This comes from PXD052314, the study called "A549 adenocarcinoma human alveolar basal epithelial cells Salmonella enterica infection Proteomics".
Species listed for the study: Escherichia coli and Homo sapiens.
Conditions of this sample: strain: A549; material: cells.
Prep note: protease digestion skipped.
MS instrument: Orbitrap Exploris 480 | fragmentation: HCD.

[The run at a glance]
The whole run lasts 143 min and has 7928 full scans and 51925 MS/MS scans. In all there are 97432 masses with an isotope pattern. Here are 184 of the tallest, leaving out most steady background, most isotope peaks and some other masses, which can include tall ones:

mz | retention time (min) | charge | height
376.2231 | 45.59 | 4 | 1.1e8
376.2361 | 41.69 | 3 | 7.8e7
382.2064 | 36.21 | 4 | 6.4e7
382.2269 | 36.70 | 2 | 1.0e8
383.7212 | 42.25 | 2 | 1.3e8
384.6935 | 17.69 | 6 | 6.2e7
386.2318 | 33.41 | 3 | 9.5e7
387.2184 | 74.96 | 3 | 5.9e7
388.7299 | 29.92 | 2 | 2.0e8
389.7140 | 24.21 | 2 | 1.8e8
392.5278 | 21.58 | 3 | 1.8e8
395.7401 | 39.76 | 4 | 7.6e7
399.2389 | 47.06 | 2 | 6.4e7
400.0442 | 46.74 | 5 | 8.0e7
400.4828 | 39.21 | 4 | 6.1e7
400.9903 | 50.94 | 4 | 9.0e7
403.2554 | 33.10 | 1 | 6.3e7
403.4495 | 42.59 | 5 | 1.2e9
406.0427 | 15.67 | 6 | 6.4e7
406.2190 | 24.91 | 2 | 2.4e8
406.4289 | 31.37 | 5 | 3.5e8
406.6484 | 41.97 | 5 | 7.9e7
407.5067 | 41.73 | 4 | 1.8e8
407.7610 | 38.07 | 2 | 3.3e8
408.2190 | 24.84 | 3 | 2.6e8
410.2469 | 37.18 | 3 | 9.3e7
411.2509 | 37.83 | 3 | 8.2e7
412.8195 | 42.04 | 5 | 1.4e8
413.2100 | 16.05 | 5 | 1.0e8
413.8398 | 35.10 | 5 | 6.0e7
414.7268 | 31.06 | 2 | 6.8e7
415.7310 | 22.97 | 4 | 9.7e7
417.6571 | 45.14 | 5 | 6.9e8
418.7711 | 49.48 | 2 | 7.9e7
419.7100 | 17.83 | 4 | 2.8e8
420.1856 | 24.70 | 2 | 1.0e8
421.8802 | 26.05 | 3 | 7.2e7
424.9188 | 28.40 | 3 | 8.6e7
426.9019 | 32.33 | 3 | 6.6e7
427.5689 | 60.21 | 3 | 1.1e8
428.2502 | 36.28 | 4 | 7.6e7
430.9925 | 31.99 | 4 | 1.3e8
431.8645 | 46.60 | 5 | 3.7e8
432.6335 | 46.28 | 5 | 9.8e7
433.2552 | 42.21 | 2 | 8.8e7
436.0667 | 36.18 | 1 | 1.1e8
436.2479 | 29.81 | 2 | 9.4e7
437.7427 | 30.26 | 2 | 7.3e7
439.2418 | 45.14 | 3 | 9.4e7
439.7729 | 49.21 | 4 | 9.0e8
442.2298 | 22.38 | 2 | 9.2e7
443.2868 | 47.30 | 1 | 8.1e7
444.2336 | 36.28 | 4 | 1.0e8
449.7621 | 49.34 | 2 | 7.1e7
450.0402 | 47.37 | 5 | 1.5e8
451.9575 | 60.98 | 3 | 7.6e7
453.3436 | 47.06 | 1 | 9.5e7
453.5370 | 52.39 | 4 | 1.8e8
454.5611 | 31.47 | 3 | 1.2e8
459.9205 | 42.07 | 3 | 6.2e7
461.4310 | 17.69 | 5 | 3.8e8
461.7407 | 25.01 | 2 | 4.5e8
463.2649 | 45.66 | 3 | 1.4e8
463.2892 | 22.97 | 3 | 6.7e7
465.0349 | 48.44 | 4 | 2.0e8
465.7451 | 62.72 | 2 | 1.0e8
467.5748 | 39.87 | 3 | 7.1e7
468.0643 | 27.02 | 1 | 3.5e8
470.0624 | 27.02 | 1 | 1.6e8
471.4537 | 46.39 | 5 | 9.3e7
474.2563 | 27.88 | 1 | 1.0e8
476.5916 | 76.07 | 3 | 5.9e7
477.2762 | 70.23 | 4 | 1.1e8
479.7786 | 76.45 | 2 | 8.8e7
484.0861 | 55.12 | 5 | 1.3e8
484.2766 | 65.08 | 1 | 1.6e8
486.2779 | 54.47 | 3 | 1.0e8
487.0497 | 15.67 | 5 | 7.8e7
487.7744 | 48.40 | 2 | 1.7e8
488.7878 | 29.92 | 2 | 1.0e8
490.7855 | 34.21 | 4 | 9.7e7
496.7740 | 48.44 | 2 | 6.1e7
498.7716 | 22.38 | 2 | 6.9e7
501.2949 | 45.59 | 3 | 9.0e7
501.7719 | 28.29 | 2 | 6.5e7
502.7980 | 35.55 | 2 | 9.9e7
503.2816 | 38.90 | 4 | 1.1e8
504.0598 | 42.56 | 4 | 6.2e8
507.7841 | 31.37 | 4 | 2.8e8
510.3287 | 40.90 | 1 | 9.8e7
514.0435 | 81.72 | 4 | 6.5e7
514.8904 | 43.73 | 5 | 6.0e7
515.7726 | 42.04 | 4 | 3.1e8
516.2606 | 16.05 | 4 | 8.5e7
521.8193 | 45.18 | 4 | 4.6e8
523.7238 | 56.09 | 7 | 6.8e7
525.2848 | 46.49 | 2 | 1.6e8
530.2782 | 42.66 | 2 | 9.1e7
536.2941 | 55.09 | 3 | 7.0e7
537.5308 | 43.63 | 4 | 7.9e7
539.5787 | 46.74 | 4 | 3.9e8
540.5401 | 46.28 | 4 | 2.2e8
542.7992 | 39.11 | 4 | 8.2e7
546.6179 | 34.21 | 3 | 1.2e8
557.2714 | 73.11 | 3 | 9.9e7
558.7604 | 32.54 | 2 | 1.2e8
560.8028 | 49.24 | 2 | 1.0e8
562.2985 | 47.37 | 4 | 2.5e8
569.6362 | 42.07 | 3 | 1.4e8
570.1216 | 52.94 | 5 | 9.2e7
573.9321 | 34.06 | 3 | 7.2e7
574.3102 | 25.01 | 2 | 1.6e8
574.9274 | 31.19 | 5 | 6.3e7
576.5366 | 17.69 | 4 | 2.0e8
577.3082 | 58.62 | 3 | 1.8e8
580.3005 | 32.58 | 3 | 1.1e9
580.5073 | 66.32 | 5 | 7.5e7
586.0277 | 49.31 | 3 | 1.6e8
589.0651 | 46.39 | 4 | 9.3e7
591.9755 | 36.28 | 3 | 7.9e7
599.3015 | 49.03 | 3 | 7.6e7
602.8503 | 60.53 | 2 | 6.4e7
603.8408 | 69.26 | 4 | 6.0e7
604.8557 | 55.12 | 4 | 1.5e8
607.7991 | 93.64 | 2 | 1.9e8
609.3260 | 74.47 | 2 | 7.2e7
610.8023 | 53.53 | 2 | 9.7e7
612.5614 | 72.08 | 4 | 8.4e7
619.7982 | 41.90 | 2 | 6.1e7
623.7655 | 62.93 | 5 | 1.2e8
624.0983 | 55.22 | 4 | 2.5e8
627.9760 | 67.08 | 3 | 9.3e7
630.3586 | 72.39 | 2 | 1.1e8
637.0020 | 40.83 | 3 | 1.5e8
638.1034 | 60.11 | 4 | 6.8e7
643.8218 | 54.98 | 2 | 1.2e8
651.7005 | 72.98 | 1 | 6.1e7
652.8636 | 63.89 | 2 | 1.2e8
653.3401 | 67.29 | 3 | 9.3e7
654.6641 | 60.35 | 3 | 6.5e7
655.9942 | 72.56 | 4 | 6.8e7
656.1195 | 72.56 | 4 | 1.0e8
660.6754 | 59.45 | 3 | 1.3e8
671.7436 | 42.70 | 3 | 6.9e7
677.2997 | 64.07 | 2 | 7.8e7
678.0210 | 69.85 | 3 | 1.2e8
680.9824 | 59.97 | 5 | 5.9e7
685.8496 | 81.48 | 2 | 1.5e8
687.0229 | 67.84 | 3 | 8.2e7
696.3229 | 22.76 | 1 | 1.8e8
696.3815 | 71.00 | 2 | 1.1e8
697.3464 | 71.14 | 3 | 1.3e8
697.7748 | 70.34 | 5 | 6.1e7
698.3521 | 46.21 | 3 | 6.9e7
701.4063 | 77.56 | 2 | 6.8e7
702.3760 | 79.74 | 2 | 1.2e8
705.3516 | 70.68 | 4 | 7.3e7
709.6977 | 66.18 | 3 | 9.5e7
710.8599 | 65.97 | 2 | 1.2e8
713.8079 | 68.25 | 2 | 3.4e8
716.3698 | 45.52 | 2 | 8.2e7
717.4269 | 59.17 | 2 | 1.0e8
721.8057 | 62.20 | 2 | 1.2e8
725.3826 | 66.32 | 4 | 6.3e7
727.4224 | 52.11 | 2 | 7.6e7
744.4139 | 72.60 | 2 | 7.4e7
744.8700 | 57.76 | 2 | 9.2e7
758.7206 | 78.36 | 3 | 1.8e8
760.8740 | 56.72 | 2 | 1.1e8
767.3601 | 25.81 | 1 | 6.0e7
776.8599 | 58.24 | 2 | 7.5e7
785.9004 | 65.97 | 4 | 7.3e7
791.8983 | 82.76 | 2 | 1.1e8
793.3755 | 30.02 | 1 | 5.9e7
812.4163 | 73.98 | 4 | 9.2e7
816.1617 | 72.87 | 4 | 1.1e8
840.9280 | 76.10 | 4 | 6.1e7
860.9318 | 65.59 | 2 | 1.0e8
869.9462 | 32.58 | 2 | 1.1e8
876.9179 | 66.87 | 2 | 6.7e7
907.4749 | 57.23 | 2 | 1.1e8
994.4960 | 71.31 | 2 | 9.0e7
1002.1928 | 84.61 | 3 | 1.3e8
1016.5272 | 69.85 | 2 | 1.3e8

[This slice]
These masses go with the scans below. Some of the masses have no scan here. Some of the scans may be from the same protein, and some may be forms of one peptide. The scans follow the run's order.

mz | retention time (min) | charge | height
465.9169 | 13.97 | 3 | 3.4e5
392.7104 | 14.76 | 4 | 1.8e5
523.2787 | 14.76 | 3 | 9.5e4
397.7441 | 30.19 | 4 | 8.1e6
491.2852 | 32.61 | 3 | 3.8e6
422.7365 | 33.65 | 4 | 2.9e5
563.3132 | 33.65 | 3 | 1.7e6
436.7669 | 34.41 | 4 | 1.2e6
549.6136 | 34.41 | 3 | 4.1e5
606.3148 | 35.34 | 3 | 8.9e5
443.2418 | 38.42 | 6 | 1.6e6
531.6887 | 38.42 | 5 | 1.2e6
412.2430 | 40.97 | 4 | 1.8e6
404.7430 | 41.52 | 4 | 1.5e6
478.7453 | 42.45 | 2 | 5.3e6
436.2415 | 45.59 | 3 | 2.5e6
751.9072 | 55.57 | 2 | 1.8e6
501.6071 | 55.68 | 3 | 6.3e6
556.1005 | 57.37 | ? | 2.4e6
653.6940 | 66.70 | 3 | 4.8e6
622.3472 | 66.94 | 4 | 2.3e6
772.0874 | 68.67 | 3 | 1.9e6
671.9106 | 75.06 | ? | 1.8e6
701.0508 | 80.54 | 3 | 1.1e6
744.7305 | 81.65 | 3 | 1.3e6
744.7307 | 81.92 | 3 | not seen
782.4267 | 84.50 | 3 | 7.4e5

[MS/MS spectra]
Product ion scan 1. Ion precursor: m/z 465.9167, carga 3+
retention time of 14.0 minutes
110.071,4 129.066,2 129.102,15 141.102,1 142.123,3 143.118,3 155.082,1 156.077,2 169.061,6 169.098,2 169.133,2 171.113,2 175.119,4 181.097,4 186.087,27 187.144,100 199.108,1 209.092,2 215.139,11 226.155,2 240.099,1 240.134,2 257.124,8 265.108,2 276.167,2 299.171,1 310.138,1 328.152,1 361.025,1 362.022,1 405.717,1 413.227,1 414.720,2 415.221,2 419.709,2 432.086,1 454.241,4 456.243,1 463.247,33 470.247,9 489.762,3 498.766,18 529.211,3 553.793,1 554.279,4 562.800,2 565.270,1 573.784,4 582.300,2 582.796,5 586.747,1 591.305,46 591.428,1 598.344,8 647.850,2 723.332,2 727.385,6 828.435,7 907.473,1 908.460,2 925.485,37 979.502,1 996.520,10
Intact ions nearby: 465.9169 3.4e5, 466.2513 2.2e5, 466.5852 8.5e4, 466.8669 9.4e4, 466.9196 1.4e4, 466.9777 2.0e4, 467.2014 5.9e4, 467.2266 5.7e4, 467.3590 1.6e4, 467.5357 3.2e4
Identified fragments: 175.119 y1+ | 276.167 y2+ | 413.227 y3+ | 470.247 y4+ | 598.344 y5+ | 727.385 y6+ | 828.435 y7+ | 414.720 y7++ | 925.485 y8+ | 463.247 y8++ | 996.520 y9+ | 498.766 y9++ | 562.800 y10++ | 591.305 y11++ | 647.850 y12++ | 215.139 b2+ | 405.717 y7-H2O++ | 907.473 y8-H2O+ | 908.460 y8-NH3+ | 454.241 y8-H2O++ | 979.502 y9-NH3+ | 489.762 y9-H2O++ | 553.793 y10-H2O++ | 554.279 y10-NH3++ | 582.300 y11-H2O++ | 582.796 y11-NH3++ | 187.144 a2+ | 141.102 int(AP-CO) | 143.118 int(IG-CO) | 169.098 int(AP) | 171.113 int(IG) | 181.097 int(PT-H2O) | 186.087 int(GQ) | 199.108 int(PT) | 257.124 int(GQA) | 299.171 int(IGQ) | 310.138 int(PTE-H2O) | 328.152 int(PTE) | 456.243 int(PTEK) | 110.071 imm. H | 415.221 y7++ isotope
Call: TIGQAPTEKGHTR - 99%
Source protein: C-1-tetrahydrofolate synthase, cytoplasmic (MTHFD1, P11586)

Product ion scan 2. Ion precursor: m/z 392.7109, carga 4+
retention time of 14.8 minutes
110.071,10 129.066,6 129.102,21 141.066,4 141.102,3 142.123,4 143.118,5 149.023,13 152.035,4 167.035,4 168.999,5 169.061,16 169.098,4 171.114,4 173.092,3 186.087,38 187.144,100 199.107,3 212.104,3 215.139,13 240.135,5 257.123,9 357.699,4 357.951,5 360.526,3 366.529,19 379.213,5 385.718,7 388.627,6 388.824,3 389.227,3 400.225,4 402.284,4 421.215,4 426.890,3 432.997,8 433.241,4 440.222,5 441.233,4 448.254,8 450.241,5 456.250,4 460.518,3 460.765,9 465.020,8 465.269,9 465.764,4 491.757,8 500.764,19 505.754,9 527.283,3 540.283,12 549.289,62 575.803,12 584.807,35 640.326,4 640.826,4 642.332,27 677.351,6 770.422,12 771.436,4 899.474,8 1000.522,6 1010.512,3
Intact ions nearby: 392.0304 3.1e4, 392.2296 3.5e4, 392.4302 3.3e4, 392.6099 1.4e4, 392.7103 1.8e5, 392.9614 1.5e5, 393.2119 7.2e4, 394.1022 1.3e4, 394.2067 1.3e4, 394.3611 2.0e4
Relative to scan 1, the neutral mass is about 172.09 Da heavier. The peaks in common include that scan's b2+. Moved by the same mass: that scan's y2+ to 448.254 (y4+ here), y4+ to 642.332 (y6+ here), y5+ to 770.422 (y7+ here), y6+ to 899.474 (y8+ here), y7+ to 1000.522 (y9+ here).
Identified fragments: 448.254 y4+ | 642.332 y6+ | 770.422 y7+ | 385.718 y7++ | 899.474 y8+ | 450.241 y8++ | 1000.522 y9+ | 500.764 y9++ | 549.289 y10++ | 366.529 y10+++ | 584.807 y11++ | 677.351 y13++ | 215.139 b2+ | 400.225 b4+ | 173.092 y2-H2O+ | 441.233 y8-H2O++ | 491.757 y9-H2O++ | 540.283 y10-H2O++ | 575.803 y11-H2O++ | 640.326 y12-NH3++ | 187.144 a2+ | 141.102 int(AP-CO) | 143.118 int(IG-CO) | 169.098 int(AP) | 171.114 int(IG) | 186.087 int(GQ) | 199.107 int(PT) | 456.250 int(PTEK) | 110.071 imm. H | 640.826 y12-NH3++ isotope
Call: TIGQAPTEKGHTRTA - 99%
Source protein: C-1-tetrahydrofolate synthase, cytoplasmic (MTHFD1, P11586)

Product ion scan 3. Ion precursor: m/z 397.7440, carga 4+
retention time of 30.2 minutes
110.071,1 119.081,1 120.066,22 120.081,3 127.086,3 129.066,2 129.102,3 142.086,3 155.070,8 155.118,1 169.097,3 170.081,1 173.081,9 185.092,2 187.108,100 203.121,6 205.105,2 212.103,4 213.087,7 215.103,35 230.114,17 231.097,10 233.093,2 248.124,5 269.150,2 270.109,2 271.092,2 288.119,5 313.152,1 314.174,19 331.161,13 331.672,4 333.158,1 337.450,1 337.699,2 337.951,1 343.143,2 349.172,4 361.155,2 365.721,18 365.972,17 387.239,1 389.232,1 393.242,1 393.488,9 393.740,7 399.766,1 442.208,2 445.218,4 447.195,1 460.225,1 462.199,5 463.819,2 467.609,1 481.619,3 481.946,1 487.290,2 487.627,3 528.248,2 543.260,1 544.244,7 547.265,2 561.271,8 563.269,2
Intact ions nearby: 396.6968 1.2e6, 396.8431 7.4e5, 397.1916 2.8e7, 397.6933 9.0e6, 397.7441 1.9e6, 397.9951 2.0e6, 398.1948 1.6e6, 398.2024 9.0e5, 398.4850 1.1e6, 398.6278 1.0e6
Identified fragments: 463.819 y7++ | 331.672 b5++ | 129.102 y1-H2O+ | 393.242 p-H2O++++ | 393.488 p-NH3++++ | 120.081 imm. F | 393.740 p-NH3++++ isotope
Call: RRFSDIQIRRLK - 60%
Source protein: C-1-tetrahydrofolate synthase, cytoplasmic (MTHFD1, P11586), if the peptide is right

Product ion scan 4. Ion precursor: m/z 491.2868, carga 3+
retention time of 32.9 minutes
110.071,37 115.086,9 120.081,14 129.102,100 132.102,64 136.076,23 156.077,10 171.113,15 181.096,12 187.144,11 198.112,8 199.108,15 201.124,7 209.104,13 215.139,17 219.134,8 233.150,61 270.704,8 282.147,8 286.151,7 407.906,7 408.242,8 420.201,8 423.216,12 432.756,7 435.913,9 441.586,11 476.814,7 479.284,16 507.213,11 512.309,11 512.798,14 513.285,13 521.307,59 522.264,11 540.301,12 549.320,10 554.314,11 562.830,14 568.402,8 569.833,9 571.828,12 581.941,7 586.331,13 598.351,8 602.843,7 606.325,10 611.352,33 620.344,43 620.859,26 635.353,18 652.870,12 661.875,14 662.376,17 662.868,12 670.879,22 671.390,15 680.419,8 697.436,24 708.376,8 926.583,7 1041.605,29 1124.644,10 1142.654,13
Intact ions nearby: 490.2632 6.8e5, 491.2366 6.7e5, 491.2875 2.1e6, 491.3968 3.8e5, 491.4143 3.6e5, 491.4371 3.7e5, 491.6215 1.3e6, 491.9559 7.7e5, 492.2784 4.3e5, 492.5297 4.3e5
Identified fragments: 132.102 y1+ | 233.150 y2+ | 697.436 b6+ | 926.583 b8+ | 1041.605 b9+ | 521.307 b9++ | 569.833 b10++ | 670.879 b12++ | 215.139 y2-H2O+ | 512.798 b9-NH3++ | 611.352 b11-H2O++ | 661.875 b12-H2O++ | 171.113 int(LG) | 181.096 int(PT-H2O) | 199.108 int(PT) | 662.376 b12-H2O++ isotope
Call: KRLGIEKTDPTTL - 99%
Source protein: C-1-tetrahydrofolate synthase, cytoplasmic (MTHFD1, P11586)

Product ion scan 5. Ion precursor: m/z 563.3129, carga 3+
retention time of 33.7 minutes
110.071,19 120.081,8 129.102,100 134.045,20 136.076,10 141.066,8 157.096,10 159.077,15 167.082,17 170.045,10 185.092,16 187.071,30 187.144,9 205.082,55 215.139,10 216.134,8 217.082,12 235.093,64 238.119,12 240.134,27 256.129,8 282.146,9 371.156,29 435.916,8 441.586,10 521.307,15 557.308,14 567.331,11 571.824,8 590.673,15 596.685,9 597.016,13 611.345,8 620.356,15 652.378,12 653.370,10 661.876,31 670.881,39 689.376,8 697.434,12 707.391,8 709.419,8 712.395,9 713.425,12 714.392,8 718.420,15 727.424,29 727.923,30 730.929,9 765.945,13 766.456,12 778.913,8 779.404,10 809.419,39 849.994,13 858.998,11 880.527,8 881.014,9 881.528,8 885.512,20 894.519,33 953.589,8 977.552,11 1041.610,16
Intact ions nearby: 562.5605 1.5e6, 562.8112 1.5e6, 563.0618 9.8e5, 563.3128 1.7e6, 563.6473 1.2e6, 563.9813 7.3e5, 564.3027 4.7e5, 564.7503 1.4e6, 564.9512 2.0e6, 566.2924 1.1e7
Compared with scan 4, the neutral mass is about 216.08 Da heavier. Shared peaks include scan 4's b6+, b9+, b9++ and b12++.
Identified fragments: 134.045 y1+ | 235.093 y2+ | 697.434 b6+ | 1041.610 b9+ | 521.307 b9++ | 620.356 b11++ | 670.881 b12++ | 727.424 b13++ | 217.082 y2-H2O+ | 611.345 b11-H2O++ | 661.876 b12-H2O++ | 718.420 b13-H2O++ | 557.308 p-H2O+++ | 727.923 b13++ isotope
Call: KRLGIEKTDPTTLTD - 90%
Source protein: C-1-tetrahydrofolate synthase, cytoplasmic (MTHFD1, P11586)

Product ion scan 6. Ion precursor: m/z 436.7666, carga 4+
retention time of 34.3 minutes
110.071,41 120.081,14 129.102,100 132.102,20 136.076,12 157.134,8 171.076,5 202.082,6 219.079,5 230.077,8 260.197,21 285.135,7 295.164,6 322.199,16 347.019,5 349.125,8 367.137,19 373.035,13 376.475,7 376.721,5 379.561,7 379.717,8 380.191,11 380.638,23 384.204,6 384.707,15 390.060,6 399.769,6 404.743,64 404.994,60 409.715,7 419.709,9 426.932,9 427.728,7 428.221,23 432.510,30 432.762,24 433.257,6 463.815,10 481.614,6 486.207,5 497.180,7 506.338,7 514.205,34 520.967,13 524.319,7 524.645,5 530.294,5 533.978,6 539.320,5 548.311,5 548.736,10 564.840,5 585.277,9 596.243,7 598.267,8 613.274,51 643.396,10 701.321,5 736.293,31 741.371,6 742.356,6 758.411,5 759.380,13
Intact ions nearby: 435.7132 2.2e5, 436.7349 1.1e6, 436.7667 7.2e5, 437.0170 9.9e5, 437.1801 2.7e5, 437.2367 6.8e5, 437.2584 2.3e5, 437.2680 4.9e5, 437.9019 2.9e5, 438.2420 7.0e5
Identified fragments: 260.197 y2+ | 463.815 y7++ | 564.840 y9++ | 409.715 b7++ | 530.294 b9++ | 129.102 a2+ | 432.510 p-NH3++++ | 120.081 imm. F | 432.762 p-NH3++++ isotope
Call: GVRRFSDIQIRRLK - 70%
Source protein: C-1-tetrahydrofolate synthase, cytoplasmic (MTHFD1, P11586), if the peptide is right

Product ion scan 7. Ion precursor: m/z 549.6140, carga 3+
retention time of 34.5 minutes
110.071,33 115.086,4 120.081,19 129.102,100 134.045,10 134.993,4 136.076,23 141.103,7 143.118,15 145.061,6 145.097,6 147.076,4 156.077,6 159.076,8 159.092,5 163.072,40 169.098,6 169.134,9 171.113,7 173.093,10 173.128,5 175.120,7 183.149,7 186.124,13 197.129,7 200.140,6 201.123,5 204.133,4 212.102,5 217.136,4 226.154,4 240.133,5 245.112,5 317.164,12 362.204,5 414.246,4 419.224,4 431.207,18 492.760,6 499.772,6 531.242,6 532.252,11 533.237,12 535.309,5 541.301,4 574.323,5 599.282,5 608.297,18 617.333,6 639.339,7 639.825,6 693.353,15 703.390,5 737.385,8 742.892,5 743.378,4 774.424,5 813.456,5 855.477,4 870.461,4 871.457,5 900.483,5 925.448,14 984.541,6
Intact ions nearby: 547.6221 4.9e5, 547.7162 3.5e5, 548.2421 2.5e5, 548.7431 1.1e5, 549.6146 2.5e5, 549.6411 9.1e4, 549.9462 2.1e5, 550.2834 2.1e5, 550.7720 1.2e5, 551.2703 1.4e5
Identified fragments: 163.072 y2+ | 617.333 b6+ | 813.456 b8+ | 900.483 b9+ | 608.297 b12++ | 693.353 b14++ | 742.892 b15++ | 145.061 y2-H2O+ | 599.282 b12-H2O++ | 147.076 a2+
Call: SSKKGEPVSAEDLGVSG - 90%
Source protein: C-1-tetrahydrofolate synthase, cytoplasmic (MTHFD1, P11586)

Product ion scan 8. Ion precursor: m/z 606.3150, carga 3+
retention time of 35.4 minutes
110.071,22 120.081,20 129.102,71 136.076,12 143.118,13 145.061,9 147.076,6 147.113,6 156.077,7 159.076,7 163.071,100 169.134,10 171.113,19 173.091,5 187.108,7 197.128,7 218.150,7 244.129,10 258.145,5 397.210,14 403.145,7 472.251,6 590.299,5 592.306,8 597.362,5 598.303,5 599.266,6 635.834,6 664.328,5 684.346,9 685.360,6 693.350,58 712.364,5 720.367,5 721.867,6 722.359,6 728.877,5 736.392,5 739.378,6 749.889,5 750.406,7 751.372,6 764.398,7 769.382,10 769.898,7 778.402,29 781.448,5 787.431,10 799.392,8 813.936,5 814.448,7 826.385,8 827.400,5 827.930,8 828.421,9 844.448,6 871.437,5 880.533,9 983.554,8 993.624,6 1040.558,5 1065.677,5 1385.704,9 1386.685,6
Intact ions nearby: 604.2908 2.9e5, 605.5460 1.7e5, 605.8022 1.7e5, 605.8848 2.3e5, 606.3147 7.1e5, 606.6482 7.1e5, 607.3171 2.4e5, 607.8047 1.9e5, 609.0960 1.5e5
Relative to scan 7, this peptide measures about 170.10 Da heavier. Shared peaks include scan 7's y2+. Moved by the same mass, divided by the ion's charge: that scan's b6+ to 787.431 (b8+ here), b8+ to 983.554 (b10+ here), b12++ to 693.350 (b14++ here), b14++ to 778.402 (b16++ here), b15++ to 827.930 (b17++ here).
Identified fragments: 163.071 y2+ | 171.113 b2+ | 258.145 b3+ | 787.431 b8+ | 983.554 b10+ | 635.834 b13++ | 1385.704 b14+ | 693.350 b14++ | 749.889 b15++ | 778.402 b16++ | 827.930 b17++ | 145.061 y2-H2O+ | 244.129 y3-H2O+ | 664.328 y14-NH3++ | 684.346 b14-H2O++ | 143.118 a2+ | 159.076 int(AS) | 169.134 int(PV-CO) | 187.108 int(VS) | 197.128 int(PV) | 403.145 int(SAED) | 599.266 int(PVSAED)
Call: VASSKKGEPVSAEDLGVSG - 99%
Source protein: C-1-tetrahydrofolate synthase, cytoplasmic (MTHFD1, P11586)

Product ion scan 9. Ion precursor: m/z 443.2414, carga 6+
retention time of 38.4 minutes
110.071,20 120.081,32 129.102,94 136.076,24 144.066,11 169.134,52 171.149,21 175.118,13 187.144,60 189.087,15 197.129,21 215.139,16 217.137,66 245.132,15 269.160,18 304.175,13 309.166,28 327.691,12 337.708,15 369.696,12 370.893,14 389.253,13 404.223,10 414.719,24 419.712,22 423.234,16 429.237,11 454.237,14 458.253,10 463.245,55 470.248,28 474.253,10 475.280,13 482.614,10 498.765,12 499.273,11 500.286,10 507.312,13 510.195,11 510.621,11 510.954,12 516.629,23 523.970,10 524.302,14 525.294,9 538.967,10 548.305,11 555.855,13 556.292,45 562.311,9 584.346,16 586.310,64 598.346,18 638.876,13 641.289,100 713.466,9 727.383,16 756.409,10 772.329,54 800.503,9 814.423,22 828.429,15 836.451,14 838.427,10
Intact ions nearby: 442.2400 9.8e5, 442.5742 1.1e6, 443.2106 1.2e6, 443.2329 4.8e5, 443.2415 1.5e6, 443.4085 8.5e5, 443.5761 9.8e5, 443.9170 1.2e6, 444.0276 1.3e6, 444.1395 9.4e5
Against scan 1, the neutral mass is about 1258.68 Da heavier. Recurring here: that scan's y1+, y4+, y5+, y6+, y7+, y7++, y8++ and y9++.
Identified fragments: 175.118 y1+ | 470.248 y4+ | 598.346 y5+ | 727.383 y6+ | 828.429 y7+ | 414.719 y7++ | 463.245 y8++ | 309.166 y8+++ | 498.765 y9++ | 510.954 b13+++ | 454.237 y8-H2O++ | 189.087 a2+ | 110.071 imm. H | 120.081 imm. F
Call: DTNDRFLRKITIGQAPTEKGHTR - 90%
Source protein: C-1-tetrahydrofolate synthase, cytoplasmic (MTHFD1, P11586)

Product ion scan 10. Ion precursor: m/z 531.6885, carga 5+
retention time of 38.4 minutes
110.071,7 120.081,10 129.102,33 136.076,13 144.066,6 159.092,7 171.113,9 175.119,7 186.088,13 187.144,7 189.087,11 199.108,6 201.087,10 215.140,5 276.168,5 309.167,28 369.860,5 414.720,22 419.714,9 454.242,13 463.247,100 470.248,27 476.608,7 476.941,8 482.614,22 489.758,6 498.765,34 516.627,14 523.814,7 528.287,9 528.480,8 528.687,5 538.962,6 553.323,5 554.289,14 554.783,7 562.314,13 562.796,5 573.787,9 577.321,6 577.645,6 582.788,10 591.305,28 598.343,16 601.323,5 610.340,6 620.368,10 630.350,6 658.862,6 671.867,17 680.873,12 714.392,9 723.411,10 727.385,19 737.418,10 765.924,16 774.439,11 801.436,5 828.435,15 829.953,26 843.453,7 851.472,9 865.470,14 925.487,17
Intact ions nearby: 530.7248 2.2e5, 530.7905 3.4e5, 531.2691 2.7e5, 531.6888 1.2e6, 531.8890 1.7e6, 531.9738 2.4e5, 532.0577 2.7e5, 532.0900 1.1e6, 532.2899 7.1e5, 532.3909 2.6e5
Same neutral mass as scan 9, in a different charge state and at about the same time. The peaks in common include that scan's y4+, y5+, y6+, y7+, y7++, y8++, y8+++ and y9++.
Identified fragments: 175.119 y1+ | 276.168 y2+ | 470.248 y4+ | 598.343 y5+ | 727.385 y6+ | 828.435 y7+ | 414.720 y7++ | 925.487 y8+ | 463.247 y8++ | 309.167 y8+++ | 498.765 y9++ | 562.796 y10++ | 591.305 y11++ | 630.350 b10++ | 680.873 b11++ | 737.418 b12++ | 765.924 b13++ | 829.953 b14++ | 865.470 b15++ | 577.321 b15+++ | 489.758 y9-H2O++ | 582.788 y11-NH3++ | 671.867 b11-H2O++ | 189.087 a2+ | 528.287 p-NH3^5 | 171.113 int(IG) | 186.088 int(GQ) | 187.144 int(IT-CO) | 199.108 int(PT) | 215.140 int(IT) | 110.071 imm. H | 120.081 imm. F
Call: DTNDRFLRKITIGQAPTEKGHTR - 99%
Source protein: C-1-tetrahydrofolate synthase, cytoplasmic (MTHFD1, P11586)

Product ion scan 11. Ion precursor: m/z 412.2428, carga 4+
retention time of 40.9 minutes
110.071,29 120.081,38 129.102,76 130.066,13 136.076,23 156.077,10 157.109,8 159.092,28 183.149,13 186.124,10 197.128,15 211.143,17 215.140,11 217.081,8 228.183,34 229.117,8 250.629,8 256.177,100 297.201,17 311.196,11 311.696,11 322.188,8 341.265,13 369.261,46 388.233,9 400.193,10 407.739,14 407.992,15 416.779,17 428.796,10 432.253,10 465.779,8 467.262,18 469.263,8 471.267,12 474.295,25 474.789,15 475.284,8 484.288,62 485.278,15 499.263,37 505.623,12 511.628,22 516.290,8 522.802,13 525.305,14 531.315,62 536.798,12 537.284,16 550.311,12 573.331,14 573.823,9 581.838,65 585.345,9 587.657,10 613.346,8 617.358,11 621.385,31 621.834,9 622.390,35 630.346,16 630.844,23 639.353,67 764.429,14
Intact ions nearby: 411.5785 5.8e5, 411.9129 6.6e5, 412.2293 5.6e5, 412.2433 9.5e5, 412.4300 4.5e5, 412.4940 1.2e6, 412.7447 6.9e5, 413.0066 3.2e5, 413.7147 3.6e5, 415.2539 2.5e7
Identified fragments: 416.779 y6++ | 474.295 y7++ | 531.315 y8++ | 581.838 y9++ | 388.233 y9+++ | 639.353 y10++ | 256.177 b2+ | 369.261 b3+ | 484.288 b4+ | 505.623 b12+++ | 465.779 y7-NH3++ | 522.802 y8-NH3++ | 573.331 y9-NH3++ | 630.346 y10-H2O++ | 630.844 y10-NH3++ | 120.081 b2-NH3++ | 467.262 b4-NH3+ | 228.183 a2+ | 341.265 a3+ | 407.739 p-H2O++++ | 217.081 int(DT) | 229.117 int(LD) | 407.992 p-H2O++++ isotope
Call: RVLDTNDRFLRKI - 99%
Source protein: C-1-tetrahydrofolate synthase, cytoplasmic (MTHFD1, P11586) (or a close relative)

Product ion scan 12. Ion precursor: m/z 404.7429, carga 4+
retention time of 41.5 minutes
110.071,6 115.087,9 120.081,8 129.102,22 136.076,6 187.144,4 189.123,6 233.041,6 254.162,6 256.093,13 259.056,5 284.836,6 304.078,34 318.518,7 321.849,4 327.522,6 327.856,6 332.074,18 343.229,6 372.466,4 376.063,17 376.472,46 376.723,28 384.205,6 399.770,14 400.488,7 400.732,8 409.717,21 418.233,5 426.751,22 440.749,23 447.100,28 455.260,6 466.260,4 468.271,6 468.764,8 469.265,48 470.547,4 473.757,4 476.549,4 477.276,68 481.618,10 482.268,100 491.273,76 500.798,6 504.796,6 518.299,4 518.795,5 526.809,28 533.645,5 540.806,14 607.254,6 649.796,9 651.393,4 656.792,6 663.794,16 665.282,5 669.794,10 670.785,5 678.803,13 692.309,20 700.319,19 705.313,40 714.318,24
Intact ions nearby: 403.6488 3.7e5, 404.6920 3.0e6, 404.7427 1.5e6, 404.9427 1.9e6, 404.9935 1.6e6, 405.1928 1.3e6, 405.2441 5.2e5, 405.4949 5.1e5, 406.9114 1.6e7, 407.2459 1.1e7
Identified fragments: 343.229 y5++ | 399.770 y6++ | 500.798 y8++ | 409.717 b7++ | 466.260 b8++ | 129.102 a2+ | 400.488 p-NH3++++ | 120.081 imm. F
Call: GVRRFSDIQIRRL - 90%
Source protein: C-1-tetrahydrofolate synthase, cytoplasmic (MTHFD1, P11586)

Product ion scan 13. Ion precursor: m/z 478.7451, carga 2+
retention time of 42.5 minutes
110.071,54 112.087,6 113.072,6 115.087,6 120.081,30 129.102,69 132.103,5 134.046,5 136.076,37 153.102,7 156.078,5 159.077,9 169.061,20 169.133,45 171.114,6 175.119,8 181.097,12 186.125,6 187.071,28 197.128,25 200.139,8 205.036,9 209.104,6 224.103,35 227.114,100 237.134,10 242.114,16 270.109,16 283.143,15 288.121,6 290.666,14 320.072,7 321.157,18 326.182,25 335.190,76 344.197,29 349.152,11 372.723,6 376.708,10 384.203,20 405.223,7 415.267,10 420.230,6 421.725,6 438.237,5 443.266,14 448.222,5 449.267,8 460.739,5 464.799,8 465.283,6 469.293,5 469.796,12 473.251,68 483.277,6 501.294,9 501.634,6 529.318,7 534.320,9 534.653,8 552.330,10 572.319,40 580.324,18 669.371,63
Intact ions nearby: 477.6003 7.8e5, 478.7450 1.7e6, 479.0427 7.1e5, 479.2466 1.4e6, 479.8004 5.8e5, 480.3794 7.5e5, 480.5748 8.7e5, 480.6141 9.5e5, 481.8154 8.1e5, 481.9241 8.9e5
Identified fragments: 227.114 y2+ | 326.182 y3+ | 473.251 y4+ | 572.319 y5+ | 669.371 y6+ | 335.190 y6++ | 187.071 b2+ | 288.121 b3+ | 209.104 y2-H2O+ | 376.708 y7-H2O++ | 405.223 y8-H2O++ | 169.061 b2-H2O+ | 270.109 b3-H2O+ | 159.077 a2+ | 169.133 int(PV-CO) | 197.128 int(PV) | 237.134 int(VH) | 344.197 int(PVF) | 384.203 int(FVH) | 443.266 int(PVFV) | 580.324 int(PVFVH) | 110.071 imm. H | 120.081 imm. F
Call: EGTPVFVHA - 99%
Source protein: C-1-tetrahydrofolate synthase, cytoplasmic (MTHFD1, P11586) (or a close relative)

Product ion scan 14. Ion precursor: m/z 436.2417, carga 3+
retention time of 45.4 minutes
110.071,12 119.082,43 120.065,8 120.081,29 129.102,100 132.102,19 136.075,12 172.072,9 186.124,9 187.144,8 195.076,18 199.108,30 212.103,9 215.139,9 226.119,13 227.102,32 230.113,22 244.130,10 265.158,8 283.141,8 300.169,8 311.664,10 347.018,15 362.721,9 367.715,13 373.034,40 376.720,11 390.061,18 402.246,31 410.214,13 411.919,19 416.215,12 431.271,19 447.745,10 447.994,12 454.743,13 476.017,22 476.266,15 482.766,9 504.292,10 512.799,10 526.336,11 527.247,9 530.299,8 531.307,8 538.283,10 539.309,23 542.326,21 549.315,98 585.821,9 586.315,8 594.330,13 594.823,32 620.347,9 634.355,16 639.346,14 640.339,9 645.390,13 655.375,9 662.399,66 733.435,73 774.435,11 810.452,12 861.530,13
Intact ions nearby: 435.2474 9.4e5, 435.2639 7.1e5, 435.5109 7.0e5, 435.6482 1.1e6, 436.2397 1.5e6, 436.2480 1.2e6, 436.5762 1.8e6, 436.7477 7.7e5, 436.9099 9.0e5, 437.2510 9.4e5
Identified fragments: 132.102 y1+ | 402.246 y3+ | 549.315 y4+ | 662.399 y5+ | 733.435 y6+ | 861.530 y7+ | 431.271 y7++ | 539.309 y9++ | 230.113 b2+ | 531.307 y4-H2O+ | 530.299 y9-H2O++ | 594.330 y10-H2O++ | 594.823 y10-NH3++ | 212.103 b2-H2O+ | 416.215 int(TDKA) | 120.081 imm. F
Call: TQTDKALFNRL - 99%
Source protein: C-1-tetrahydrofolate synthase, cytoplasmic (MTHFD1, P11586)

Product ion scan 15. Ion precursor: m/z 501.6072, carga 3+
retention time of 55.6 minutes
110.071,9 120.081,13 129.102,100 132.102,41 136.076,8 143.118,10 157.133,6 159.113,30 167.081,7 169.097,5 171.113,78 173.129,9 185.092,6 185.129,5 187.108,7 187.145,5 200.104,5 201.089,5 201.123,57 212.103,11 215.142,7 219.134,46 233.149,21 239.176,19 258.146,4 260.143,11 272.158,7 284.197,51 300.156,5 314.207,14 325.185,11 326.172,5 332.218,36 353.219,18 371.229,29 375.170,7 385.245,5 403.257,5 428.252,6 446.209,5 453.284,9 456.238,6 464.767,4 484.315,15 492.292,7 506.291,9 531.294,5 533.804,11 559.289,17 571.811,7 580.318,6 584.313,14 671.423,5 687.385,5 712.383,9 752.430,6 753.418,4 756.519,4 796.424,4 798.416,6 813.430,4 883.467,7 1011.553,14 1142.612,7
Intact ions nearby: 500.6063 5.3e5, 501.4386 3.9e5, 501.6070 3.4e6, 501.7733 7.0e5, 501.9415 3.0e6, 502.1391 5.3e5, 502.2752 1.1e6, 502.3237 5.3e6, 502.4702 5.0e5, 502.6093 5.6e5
Identified fragments: 132.102 y1+ | 233.149 y2+ | 260.143 b2+ | 375.170 b3+ | 446.209 b4+ | 559.289 b5+ | 687.385 b6+ | 1011.553 b9+ | 506.291 b9++ | 1142.612 b10+ | 571.811 b10++ | 215.142 y2-H2O+ | 798.416 y7-H2O+ | 531.294 a5+
Call: MKDAIKPNLMQTL - 99%
Source protein: C-1-tetrahydrofolate synthase, cytoplasmic (MTHFD1, P11586) (or a close relative)

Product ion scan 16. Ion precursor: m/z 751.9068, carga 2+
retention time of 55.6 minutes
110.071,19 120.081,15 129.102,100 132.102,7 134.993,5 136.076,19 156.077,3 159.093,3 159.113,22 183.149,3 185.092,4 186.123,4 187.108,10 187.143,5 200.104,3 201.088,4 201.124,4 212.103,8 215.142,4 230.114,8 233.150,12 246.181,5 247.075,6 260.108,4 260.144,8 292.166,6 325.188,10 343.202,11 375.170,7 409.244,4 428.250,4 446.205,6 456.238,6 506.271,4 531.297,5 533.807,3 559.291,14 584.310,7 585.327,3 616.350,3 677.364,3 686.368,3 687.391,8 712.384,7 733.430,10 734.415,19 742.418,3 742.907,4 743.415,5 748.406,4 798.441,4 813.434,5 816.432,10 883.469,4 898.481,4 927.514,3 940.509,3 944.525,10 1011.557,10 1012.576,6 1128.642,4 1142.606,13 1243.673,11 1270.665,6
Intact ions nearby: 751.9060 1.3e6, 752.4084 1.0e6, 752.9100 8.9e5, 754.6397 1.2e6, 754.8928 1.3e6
The same neutral mass as scan 15, at another charge and at about the same time. Recurring here: scan 15's b3+, b4+, b5+, b6+, b9+, b10+, y1+ and y2+.
Identified fragments: 132.102 y1+ | 233.150 y2+ | 816.432 y7+ | 944.525 y8+ | 1128.642 y10+ | 1243.673 y11+ | 260.144 b2+ | 375.170 b3+ | 446.205 b4+ | 559.291 b5+ | 687.391 b6+ | 898.481 b8+ | 1011.557 b9+ | 1142.606 b10+ | 1270.665 b11+ | 215.142 y2-H2O+ | 343.202 y3-H2O+ | 531.297 a5+ | 742.907 p-H2O++ | 325.188 int(PNL) | 428.250 int(KDAI) | 743.415 p-H2O++ isotope
Call: MKDAIKPNLMQTL - 99%
Source protein: C-1-tetrahydrofolate synthase, cytoplasmic (MTHFD1, P11586) (or a close relative)

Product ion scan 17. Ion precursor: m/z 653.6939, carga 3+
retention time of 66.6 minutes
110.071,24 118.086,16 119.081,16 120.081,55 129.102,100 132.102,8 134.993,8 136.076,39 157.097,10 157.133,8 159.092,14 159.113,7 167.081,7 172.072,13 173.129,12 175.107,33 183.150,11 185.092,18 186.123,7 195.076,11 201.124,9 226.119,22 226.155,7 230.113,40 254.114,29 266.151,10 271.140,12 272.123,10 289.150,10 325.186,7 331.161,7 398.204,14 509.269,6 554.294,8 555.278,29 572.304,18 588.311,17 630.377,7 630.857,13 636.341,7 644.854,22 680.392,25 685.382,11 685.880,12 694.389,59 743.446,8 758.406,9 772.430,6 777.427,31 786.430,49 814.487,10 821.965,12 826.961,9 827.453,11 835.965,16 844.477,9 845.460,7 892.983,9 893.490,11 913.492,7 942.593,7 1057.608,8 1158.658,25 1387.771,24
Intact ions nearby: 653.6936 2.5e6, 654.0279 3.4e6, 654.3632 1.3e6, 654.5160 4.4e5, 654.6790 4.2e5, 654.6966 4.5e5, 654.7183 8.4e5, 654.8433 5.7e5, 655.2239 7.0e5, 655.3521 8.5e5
Identified fragments: 118.086 y1+ | 175.107 y2+ | 289.150 y3+ | 572.304 y6+ | 230.113 b2+ | 331.161 b3+ | 758.406 b7+ | 588.311 b10++ | 644.854 b11++ | 1387.771 b12+ | 694.389 b12++ | 786.430 b14++ | 835.965 b15++ | 892.983 b16++ | 157.097 y2-H2O+ | 271.140 y3-H2O+ | 272.123 y3-NH3+ | 554.294 y6-H2O+ | 555.278 y6-NH3+ | 636.341 b11-NH3++ | 685.382 b12-H2O++ | 685.880 b12-NH3++ | 777.427 b14-H2O++ | 826.961 b15-H2O++ | 827.453 b15-NH3++ | 167.081 int(PS-H2O) | 172.072 int(NG) | 185.092 int(PS) | 398.204 int(PSVN) | 120.081 imm. F | 893.490 b16++ isotope
Call: TQTDKALFNRLVPSVNGV - 99%
Source protein: C-1-tetrahydrofolate synthase, cytoplasmic (MTHFD1, P11586)

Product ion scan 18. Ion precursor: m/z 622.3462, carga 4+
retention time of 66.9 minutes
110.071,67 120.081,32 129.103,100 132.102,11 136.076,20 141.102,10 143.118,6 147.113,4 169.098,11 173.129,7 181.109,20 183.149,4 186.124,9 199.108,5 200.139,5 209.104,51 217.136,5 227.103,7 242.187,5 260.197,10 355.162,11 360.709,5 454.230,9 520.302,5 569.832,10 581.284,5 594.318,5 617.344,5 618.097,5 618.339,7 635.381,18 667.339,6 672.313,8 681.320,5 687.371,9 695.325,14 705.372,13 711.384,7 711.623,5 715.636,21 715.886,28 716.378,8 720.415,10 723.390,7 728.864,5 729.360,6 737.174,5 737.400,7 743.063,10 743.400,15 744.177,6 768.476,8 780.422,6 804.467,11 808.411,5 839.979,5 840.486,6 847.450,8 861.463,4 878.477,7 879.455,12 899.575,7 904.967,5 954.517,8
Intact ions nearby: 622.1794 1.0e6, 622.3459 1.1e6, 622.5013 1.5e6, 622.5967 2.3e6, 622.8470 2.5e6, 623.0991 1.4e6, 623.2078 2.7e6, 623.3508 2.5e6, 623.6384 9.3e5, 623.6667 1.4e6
Identified fragments: 132.102 y1+ | 260.197 y2+ | 899.575 y8+ | 804.467 y15++ | 839.979 y16++ | 209.104 b2+ | 581.284 b6+ | 695.325 b7+ | 808.411 b8+ | 879.455 b9+ | 681.320 b14++ | 705.372 b21+++ | 743.063 b22+++ | 242.187 y2-H2O+ | 672.313 b14-H2O++ | 728.864 b15-H2O++ | 181.109 a2+ | 618.097 p-NH3++++ | 110.071 imm. H | 120.081 imm. F | 729.360 b15-H2O++ isotope | 743.400 b22+++ isotope | 840.486 y16++ isotope
Call: HAGPFANIAHGNSSIIADRIALKL - 90%
Source protein: C-1-tetrahydrofolate synthase, cytoplasmic (MTHFD1, P11586)

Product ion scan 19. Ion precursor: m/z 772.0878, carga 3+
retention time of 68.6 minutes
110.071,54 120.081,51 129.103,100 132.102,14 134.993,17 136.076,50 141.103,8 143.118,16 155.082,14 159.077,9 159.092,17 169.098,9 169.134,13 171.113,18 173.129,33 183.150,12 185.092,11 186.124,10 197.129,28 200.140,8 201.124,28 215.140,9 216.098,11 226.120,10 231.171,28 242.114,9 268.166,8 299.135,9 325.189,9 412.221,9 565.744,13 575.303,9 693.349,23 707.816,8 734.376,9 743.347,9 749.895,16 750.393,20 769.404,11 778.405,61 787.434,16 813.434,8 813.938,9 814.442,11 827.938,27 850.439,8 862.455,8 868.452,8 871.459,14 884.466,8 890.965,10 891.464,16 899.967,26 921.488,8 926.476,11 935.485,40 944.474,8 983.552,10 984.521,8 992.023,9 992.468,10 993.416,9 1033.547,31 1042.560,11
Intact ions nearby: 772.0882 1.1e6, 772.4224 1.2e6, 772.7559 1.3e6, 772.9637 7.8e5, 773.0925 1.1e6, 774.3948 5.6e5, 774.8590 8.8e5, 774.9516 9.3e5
Against scan 8, this peptide measures about 497.32 Da heavier. Shared peaks include that scan's b2+, b8+, b10+, b14++, b15++, b16++ and b17++.
Identified fragments: 132.102 y1+ | 231.171 y2+ | 921.488 y19++ | 171.113 b2+ | 787.434 b8+ | 983.552 b10+ | 693.349 b14++ | 749.895 b15++ | 778.405 b16++ | 827.938 b17++ | 871.459 b18++ | 899.967 b19++ | 935.485 b20++ | 992.023 b21++ | 1042.560 b22++ | 769.404 b16-H2O++ | 862.455 b18-H2O++ | 890.965 b19-H2O++ | 926.476 b20-H2O++ | 1033.547 b22-H2O++ | 143.118 a2+ | 216.098 int(SGA) | 412.221 int(KGEP) | 750.393 b15++ isotope | 891.464 b19-H2O++ isotope
Call: VASSKKGEPVSAEDLGVSGALTVL - 99%
Source protein: C-1-tetrahydrofolate synthase, cytoplasmic (MTHFD1, P11586)

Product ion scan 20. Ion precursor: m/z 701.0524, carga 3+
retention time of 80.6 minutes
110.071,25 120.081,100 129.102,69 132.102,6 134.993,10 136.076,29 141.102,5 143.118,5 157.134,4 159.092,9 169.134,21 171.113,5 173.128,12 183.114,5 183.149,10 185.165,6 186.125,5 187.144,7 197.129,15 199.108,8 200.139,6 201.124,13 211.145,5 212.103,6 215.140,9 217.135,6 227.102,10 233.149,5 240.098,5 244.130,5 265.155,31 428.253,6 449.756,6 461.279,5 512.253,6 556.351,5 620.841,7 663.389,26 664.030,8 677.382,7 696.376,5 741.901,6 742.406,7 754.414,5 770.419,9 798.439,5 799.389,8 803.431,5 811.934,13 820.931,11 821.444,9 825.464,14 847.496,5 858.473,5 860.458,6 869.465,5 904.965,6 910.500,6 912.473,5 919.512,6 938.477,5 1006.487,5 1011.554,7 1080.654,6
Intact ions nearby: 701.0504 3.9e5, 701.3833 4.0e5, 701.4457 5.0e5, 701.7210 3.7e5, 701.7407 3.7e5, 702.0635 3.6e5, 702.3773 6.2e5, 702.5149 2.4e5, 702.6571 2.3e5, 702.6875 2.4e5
Identified fragments: 265.155 y2+ | 461.279 y4+ | 244.130 b2+ | 428.253 b4+ | 556.351 b5+ | 1011.554 b9+ | 620.841 b11++ | 677.382 b12++ | 741.901 b13++ | 770.419 b14++ | 820.931 b15++ | 869.465 b16++ | 227.102 b2-NH3+ | 811.934 b15-H2O++ | 860.458 b16-H2O++ | 910.500 b17-NH3++ | 120.081 imm. F | 742.406 b13++ isotope
Call: KDAIKPNLMQTLEGTPVFV - 99%
Source protein: C-1-tetrahydrofolate synthase, cytoplasmic (MTHFD1, P11586) (or a close relative)

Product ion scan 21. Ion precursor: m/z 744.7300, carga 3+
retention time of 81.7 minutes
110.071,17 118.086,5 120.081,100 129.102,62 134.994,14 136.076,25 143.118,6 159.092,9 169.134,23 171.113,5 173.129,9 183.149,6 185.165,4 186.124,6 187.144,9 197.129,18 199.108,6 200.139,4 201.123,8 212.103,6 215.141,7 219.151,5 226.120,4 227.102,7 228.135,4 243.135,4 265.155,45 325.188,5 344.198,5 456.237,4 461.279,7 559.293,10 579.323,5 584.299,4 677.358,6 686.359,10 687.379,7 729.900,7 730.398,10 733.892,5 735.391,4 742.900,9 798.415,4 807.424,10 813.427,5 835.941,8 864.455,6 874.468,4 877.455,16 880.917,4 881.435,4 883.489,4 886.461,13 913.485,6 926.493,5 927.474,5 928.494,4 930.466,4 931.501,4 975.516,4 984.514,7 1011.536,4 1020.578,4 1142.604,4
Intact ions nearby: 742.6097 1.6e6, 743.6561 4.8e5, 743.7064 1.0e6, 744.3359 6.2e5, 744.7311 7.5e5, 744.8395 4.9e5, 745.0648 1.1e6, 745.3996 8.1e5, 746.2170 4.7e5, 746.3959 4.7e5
Relative to scan 20, this peptide measures about 131.03 Da heavier. Recurring here: that scan's y2+ and y4+. Moved by the same mass, divided by the ion's charge: scan 20's b4+ to 559.293 (b5+ here), b5+ to 687.379 (b6+ here), b9+ to 1142.604 (b10+ here), b11++ to 686.359 (b12++ here), b12++ to 742.900 (b13++ here).
Identified fragments: 118.086 y1+ | 265.155 y2+ | 461.279 y4+ | 559.293 b5+ | 687.379 b6+ | 344.198 b6++ | 1142.604 b10+ | 686.359 b12++ | 742.900 b13++ | 807.424 b14++ | 835.941 b15++ | 886.461 b16++ | 984.514 b18++ | 677.358 b12-H2O++ | 733.892 b13-H2O++ | 798.415 b14-H2O++ | 877.455 b16-H2O++ | 975.516 b18-H2O++ | 169.134 int(PV-CO) | 171.113 int(TP-CO) | 187.144 int(TL-CO) | 197.129 int(PV) | 199.108 int(TP) | 200.139 int(NL-CO) | 212.103 int(PN) | 215.141 int(TL) | 228.135 int(NL) | 243.135 int(LE) | 325.188 int(PNL) | 120.081 imm. F
Call: MKDAIKPNLMQTLEGTPVFV - 98%
Source protein: C-1-tetrahydrofolate synthase, cytoplasmic (MTHFD1, P11586) (or a close relative)

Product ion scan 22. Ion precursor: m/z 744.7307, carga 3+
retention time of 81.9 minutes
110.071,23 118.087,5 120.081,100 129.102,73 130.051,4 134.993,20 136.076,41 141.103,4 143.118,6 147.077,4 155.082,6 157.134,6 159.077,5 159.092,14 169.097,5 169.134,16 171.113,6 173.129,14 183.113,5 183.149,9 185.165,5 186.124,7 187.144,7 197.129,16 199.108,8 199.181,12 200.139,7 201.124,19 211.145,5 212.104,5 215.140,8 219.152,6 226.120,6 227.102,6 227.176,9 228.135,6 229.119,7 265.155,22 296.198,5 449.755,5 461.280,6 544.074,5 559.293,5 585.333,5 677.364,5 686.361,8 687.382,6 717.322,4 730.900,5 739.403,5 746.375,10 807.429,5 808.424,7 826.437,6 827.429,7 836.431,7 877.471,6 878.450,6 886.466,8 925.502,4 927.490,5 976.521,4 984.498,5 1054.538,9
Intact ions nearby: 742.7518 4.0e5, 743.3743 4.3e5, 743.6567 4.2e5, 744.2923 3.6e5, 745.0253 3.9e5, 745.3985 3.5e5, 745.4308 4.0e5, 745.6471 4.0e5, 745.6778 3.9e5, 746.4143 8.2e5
The same precursor as scan 21 and at about the same time. Recurring here: scan 21's b5+, b6+, b12++, b14++, b16++, y1+, y2+ and y4+.
Identified fragments: 118.087 y1+ | 265.155 y2+ | 461.280 y4+ | 559.293 b5+ | 687.382 b6+ | 686.361 b12++ | 807.429 b14++ | 886.466 b16++ | 677.364 b12-H2O++ | 827.429 b15-NH3++ | 120.081 imm. F
Call: MKDAIKPNLMQTLEGTPVFV - 90%
Source protein: C-1-tetrahydrofolate synthase, cytoplasmic (MTHFD1, P11586) (or a close relative)

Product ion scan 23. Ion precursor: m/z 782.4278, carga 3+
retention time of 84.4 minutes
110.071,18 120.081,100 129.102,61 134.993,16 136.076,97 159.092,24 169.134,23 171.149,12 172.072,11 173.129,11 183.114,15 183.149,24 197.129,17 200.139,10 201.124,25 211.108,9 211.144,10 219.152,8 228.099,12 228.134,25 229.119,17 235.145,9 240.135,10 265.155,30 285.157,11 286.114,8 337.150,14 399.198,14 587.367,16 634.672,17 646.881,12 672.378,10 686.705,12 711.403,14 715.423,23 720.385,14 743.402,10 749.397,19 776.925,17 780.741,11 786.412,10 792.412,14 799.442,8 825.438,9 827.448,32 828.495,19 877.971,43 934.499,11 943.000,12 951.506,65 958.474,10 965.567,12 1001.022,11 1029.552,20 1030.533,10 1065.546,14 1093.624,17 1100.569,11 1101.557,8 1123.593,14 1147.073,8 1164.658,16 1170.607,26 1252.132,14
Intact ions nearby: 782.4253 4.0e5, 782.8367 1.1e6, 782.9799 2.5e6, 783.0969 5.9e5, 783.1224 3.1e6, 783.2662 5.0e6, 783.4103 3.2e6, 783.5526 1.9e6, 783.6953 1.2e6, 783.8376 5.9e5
Relative to scan 22, the neutral mass is about 113.09 Da heavier. Recurring here: that scan's y2+. Shifted by that mass, divided by the ion's charge: scan 22's b5+ to 672.378 (b6+ here), b16++ to 943.000 (b17++ here).
Identified fragments: 265.155 y2+ | 672.378 b6+ | 799.442 b14++ | 943.000 b17++ | 934.499 b17-NH3++ | 120.081 imm. F
Call: LMKDAIKPNLMQTLEGTPVFV - 60%
Source protein: C-1-tetrahydrofolate synthase, cytoplasmic (MTHFD1, P11586) (or a close relative), if the peptide is right

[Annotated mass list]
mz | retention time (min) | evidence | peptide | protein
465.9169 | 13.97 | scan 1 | TIGQAPTEKGHTR | MTHFD1
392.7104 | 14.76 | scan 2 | TIGQAPTEKGHTRTA | MTHFD1
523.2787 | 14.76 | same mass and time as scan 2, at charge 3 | TIGQAPTEKGHTRTA | MTHFD1
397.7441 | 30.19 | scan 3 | RRFSDIQIRRLK (uncertain) | MTHFD1, if the peptide is right
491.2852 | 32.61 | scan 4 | KRLGIEKTDPTTL | MTHFD1
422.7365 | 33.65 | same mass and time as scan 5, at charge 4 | KRLGIEKTDPTTLTD | MTHFD1
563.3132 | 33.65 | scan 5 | KRLGIEKTDPTTLTD | MTHFD1
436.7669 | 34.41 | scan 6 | GVRRFSDIQIRRLK (uncertain) | MTHFD1, if the peptide is right
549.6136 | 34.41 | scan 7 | SSKKGEPVSAEDLGVSG | MTHFD1
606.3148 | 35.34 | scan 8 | VASSKKGEPVSAEDLGVSG | MTHFD1
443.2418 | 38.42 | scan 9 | DTNDRFLRKITIGQAPTEKGHTR | MTHFD1
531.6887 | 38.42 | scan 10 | DTNDRFLRKITIGQAPTEKGHTR | MTHFD1
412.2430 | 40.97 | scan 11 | RVLDTNDRFLRKI | MTHFD1 (or a close relative)
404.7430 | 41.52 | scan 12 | GVRRFSDIQIRRL | MTHFD1
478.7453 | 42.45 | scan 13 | EGTPVFVHA | MTHFD1 (or a close relative)
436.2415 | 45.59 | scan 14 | TQTDKALFNRL | MTHFD1
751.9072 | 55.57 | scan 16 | MKDAIKPNLMQTL | MTHFD1 (or a close relative)
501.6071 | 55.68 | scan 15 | MKDAIKPNLMQTL | MTHFD1 (or a close relative)
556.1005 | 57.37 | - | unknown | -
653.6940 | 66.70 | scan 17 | TQTDKALFNRLVPSVNGV | MTHFD1
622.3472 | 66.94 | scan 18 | HAGPFANIAHGNSSIIADRIALKL | MTHFD1
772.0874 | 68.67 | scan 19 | VASSKKGEPVSAEDLGVSGALTVL | MTHFD1
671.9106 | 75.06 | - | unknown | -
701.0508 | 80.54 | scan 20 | KDAIKPNLMQTLEGTPVFV | MTHFD1 (or a close relative)
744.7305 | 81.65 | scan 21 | MKDAIKPNLMQTLEGTPVFV | MTHFD1 (or a close relative)
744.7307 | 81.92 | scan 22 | MKDAIKPNLMQTLEGTPVFV | MTHFD1 (or a close relative)
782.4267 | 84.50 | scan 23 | LMKDAIKPNLMQTLEGTPVFV (uncertain) | MTHFD1 (or a close relative), if the peptide is right

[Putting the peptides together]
- Scans 1, 2, 4, 5, 7, 8, 9, 10, 11, 12, 13, 14, 15, 16, 17, 18, 19, 20, 21 and 22: 17 peptides of C-1-tetrahydrofolate synthase, cytoplasmic (MTHFD1, P11586). These scans cover residues 469-512, 532-559 and 591-658 of its 935 residues. 5 of the peptides could also come from a close relative. Scans 3, 6 and 23 may belong here too.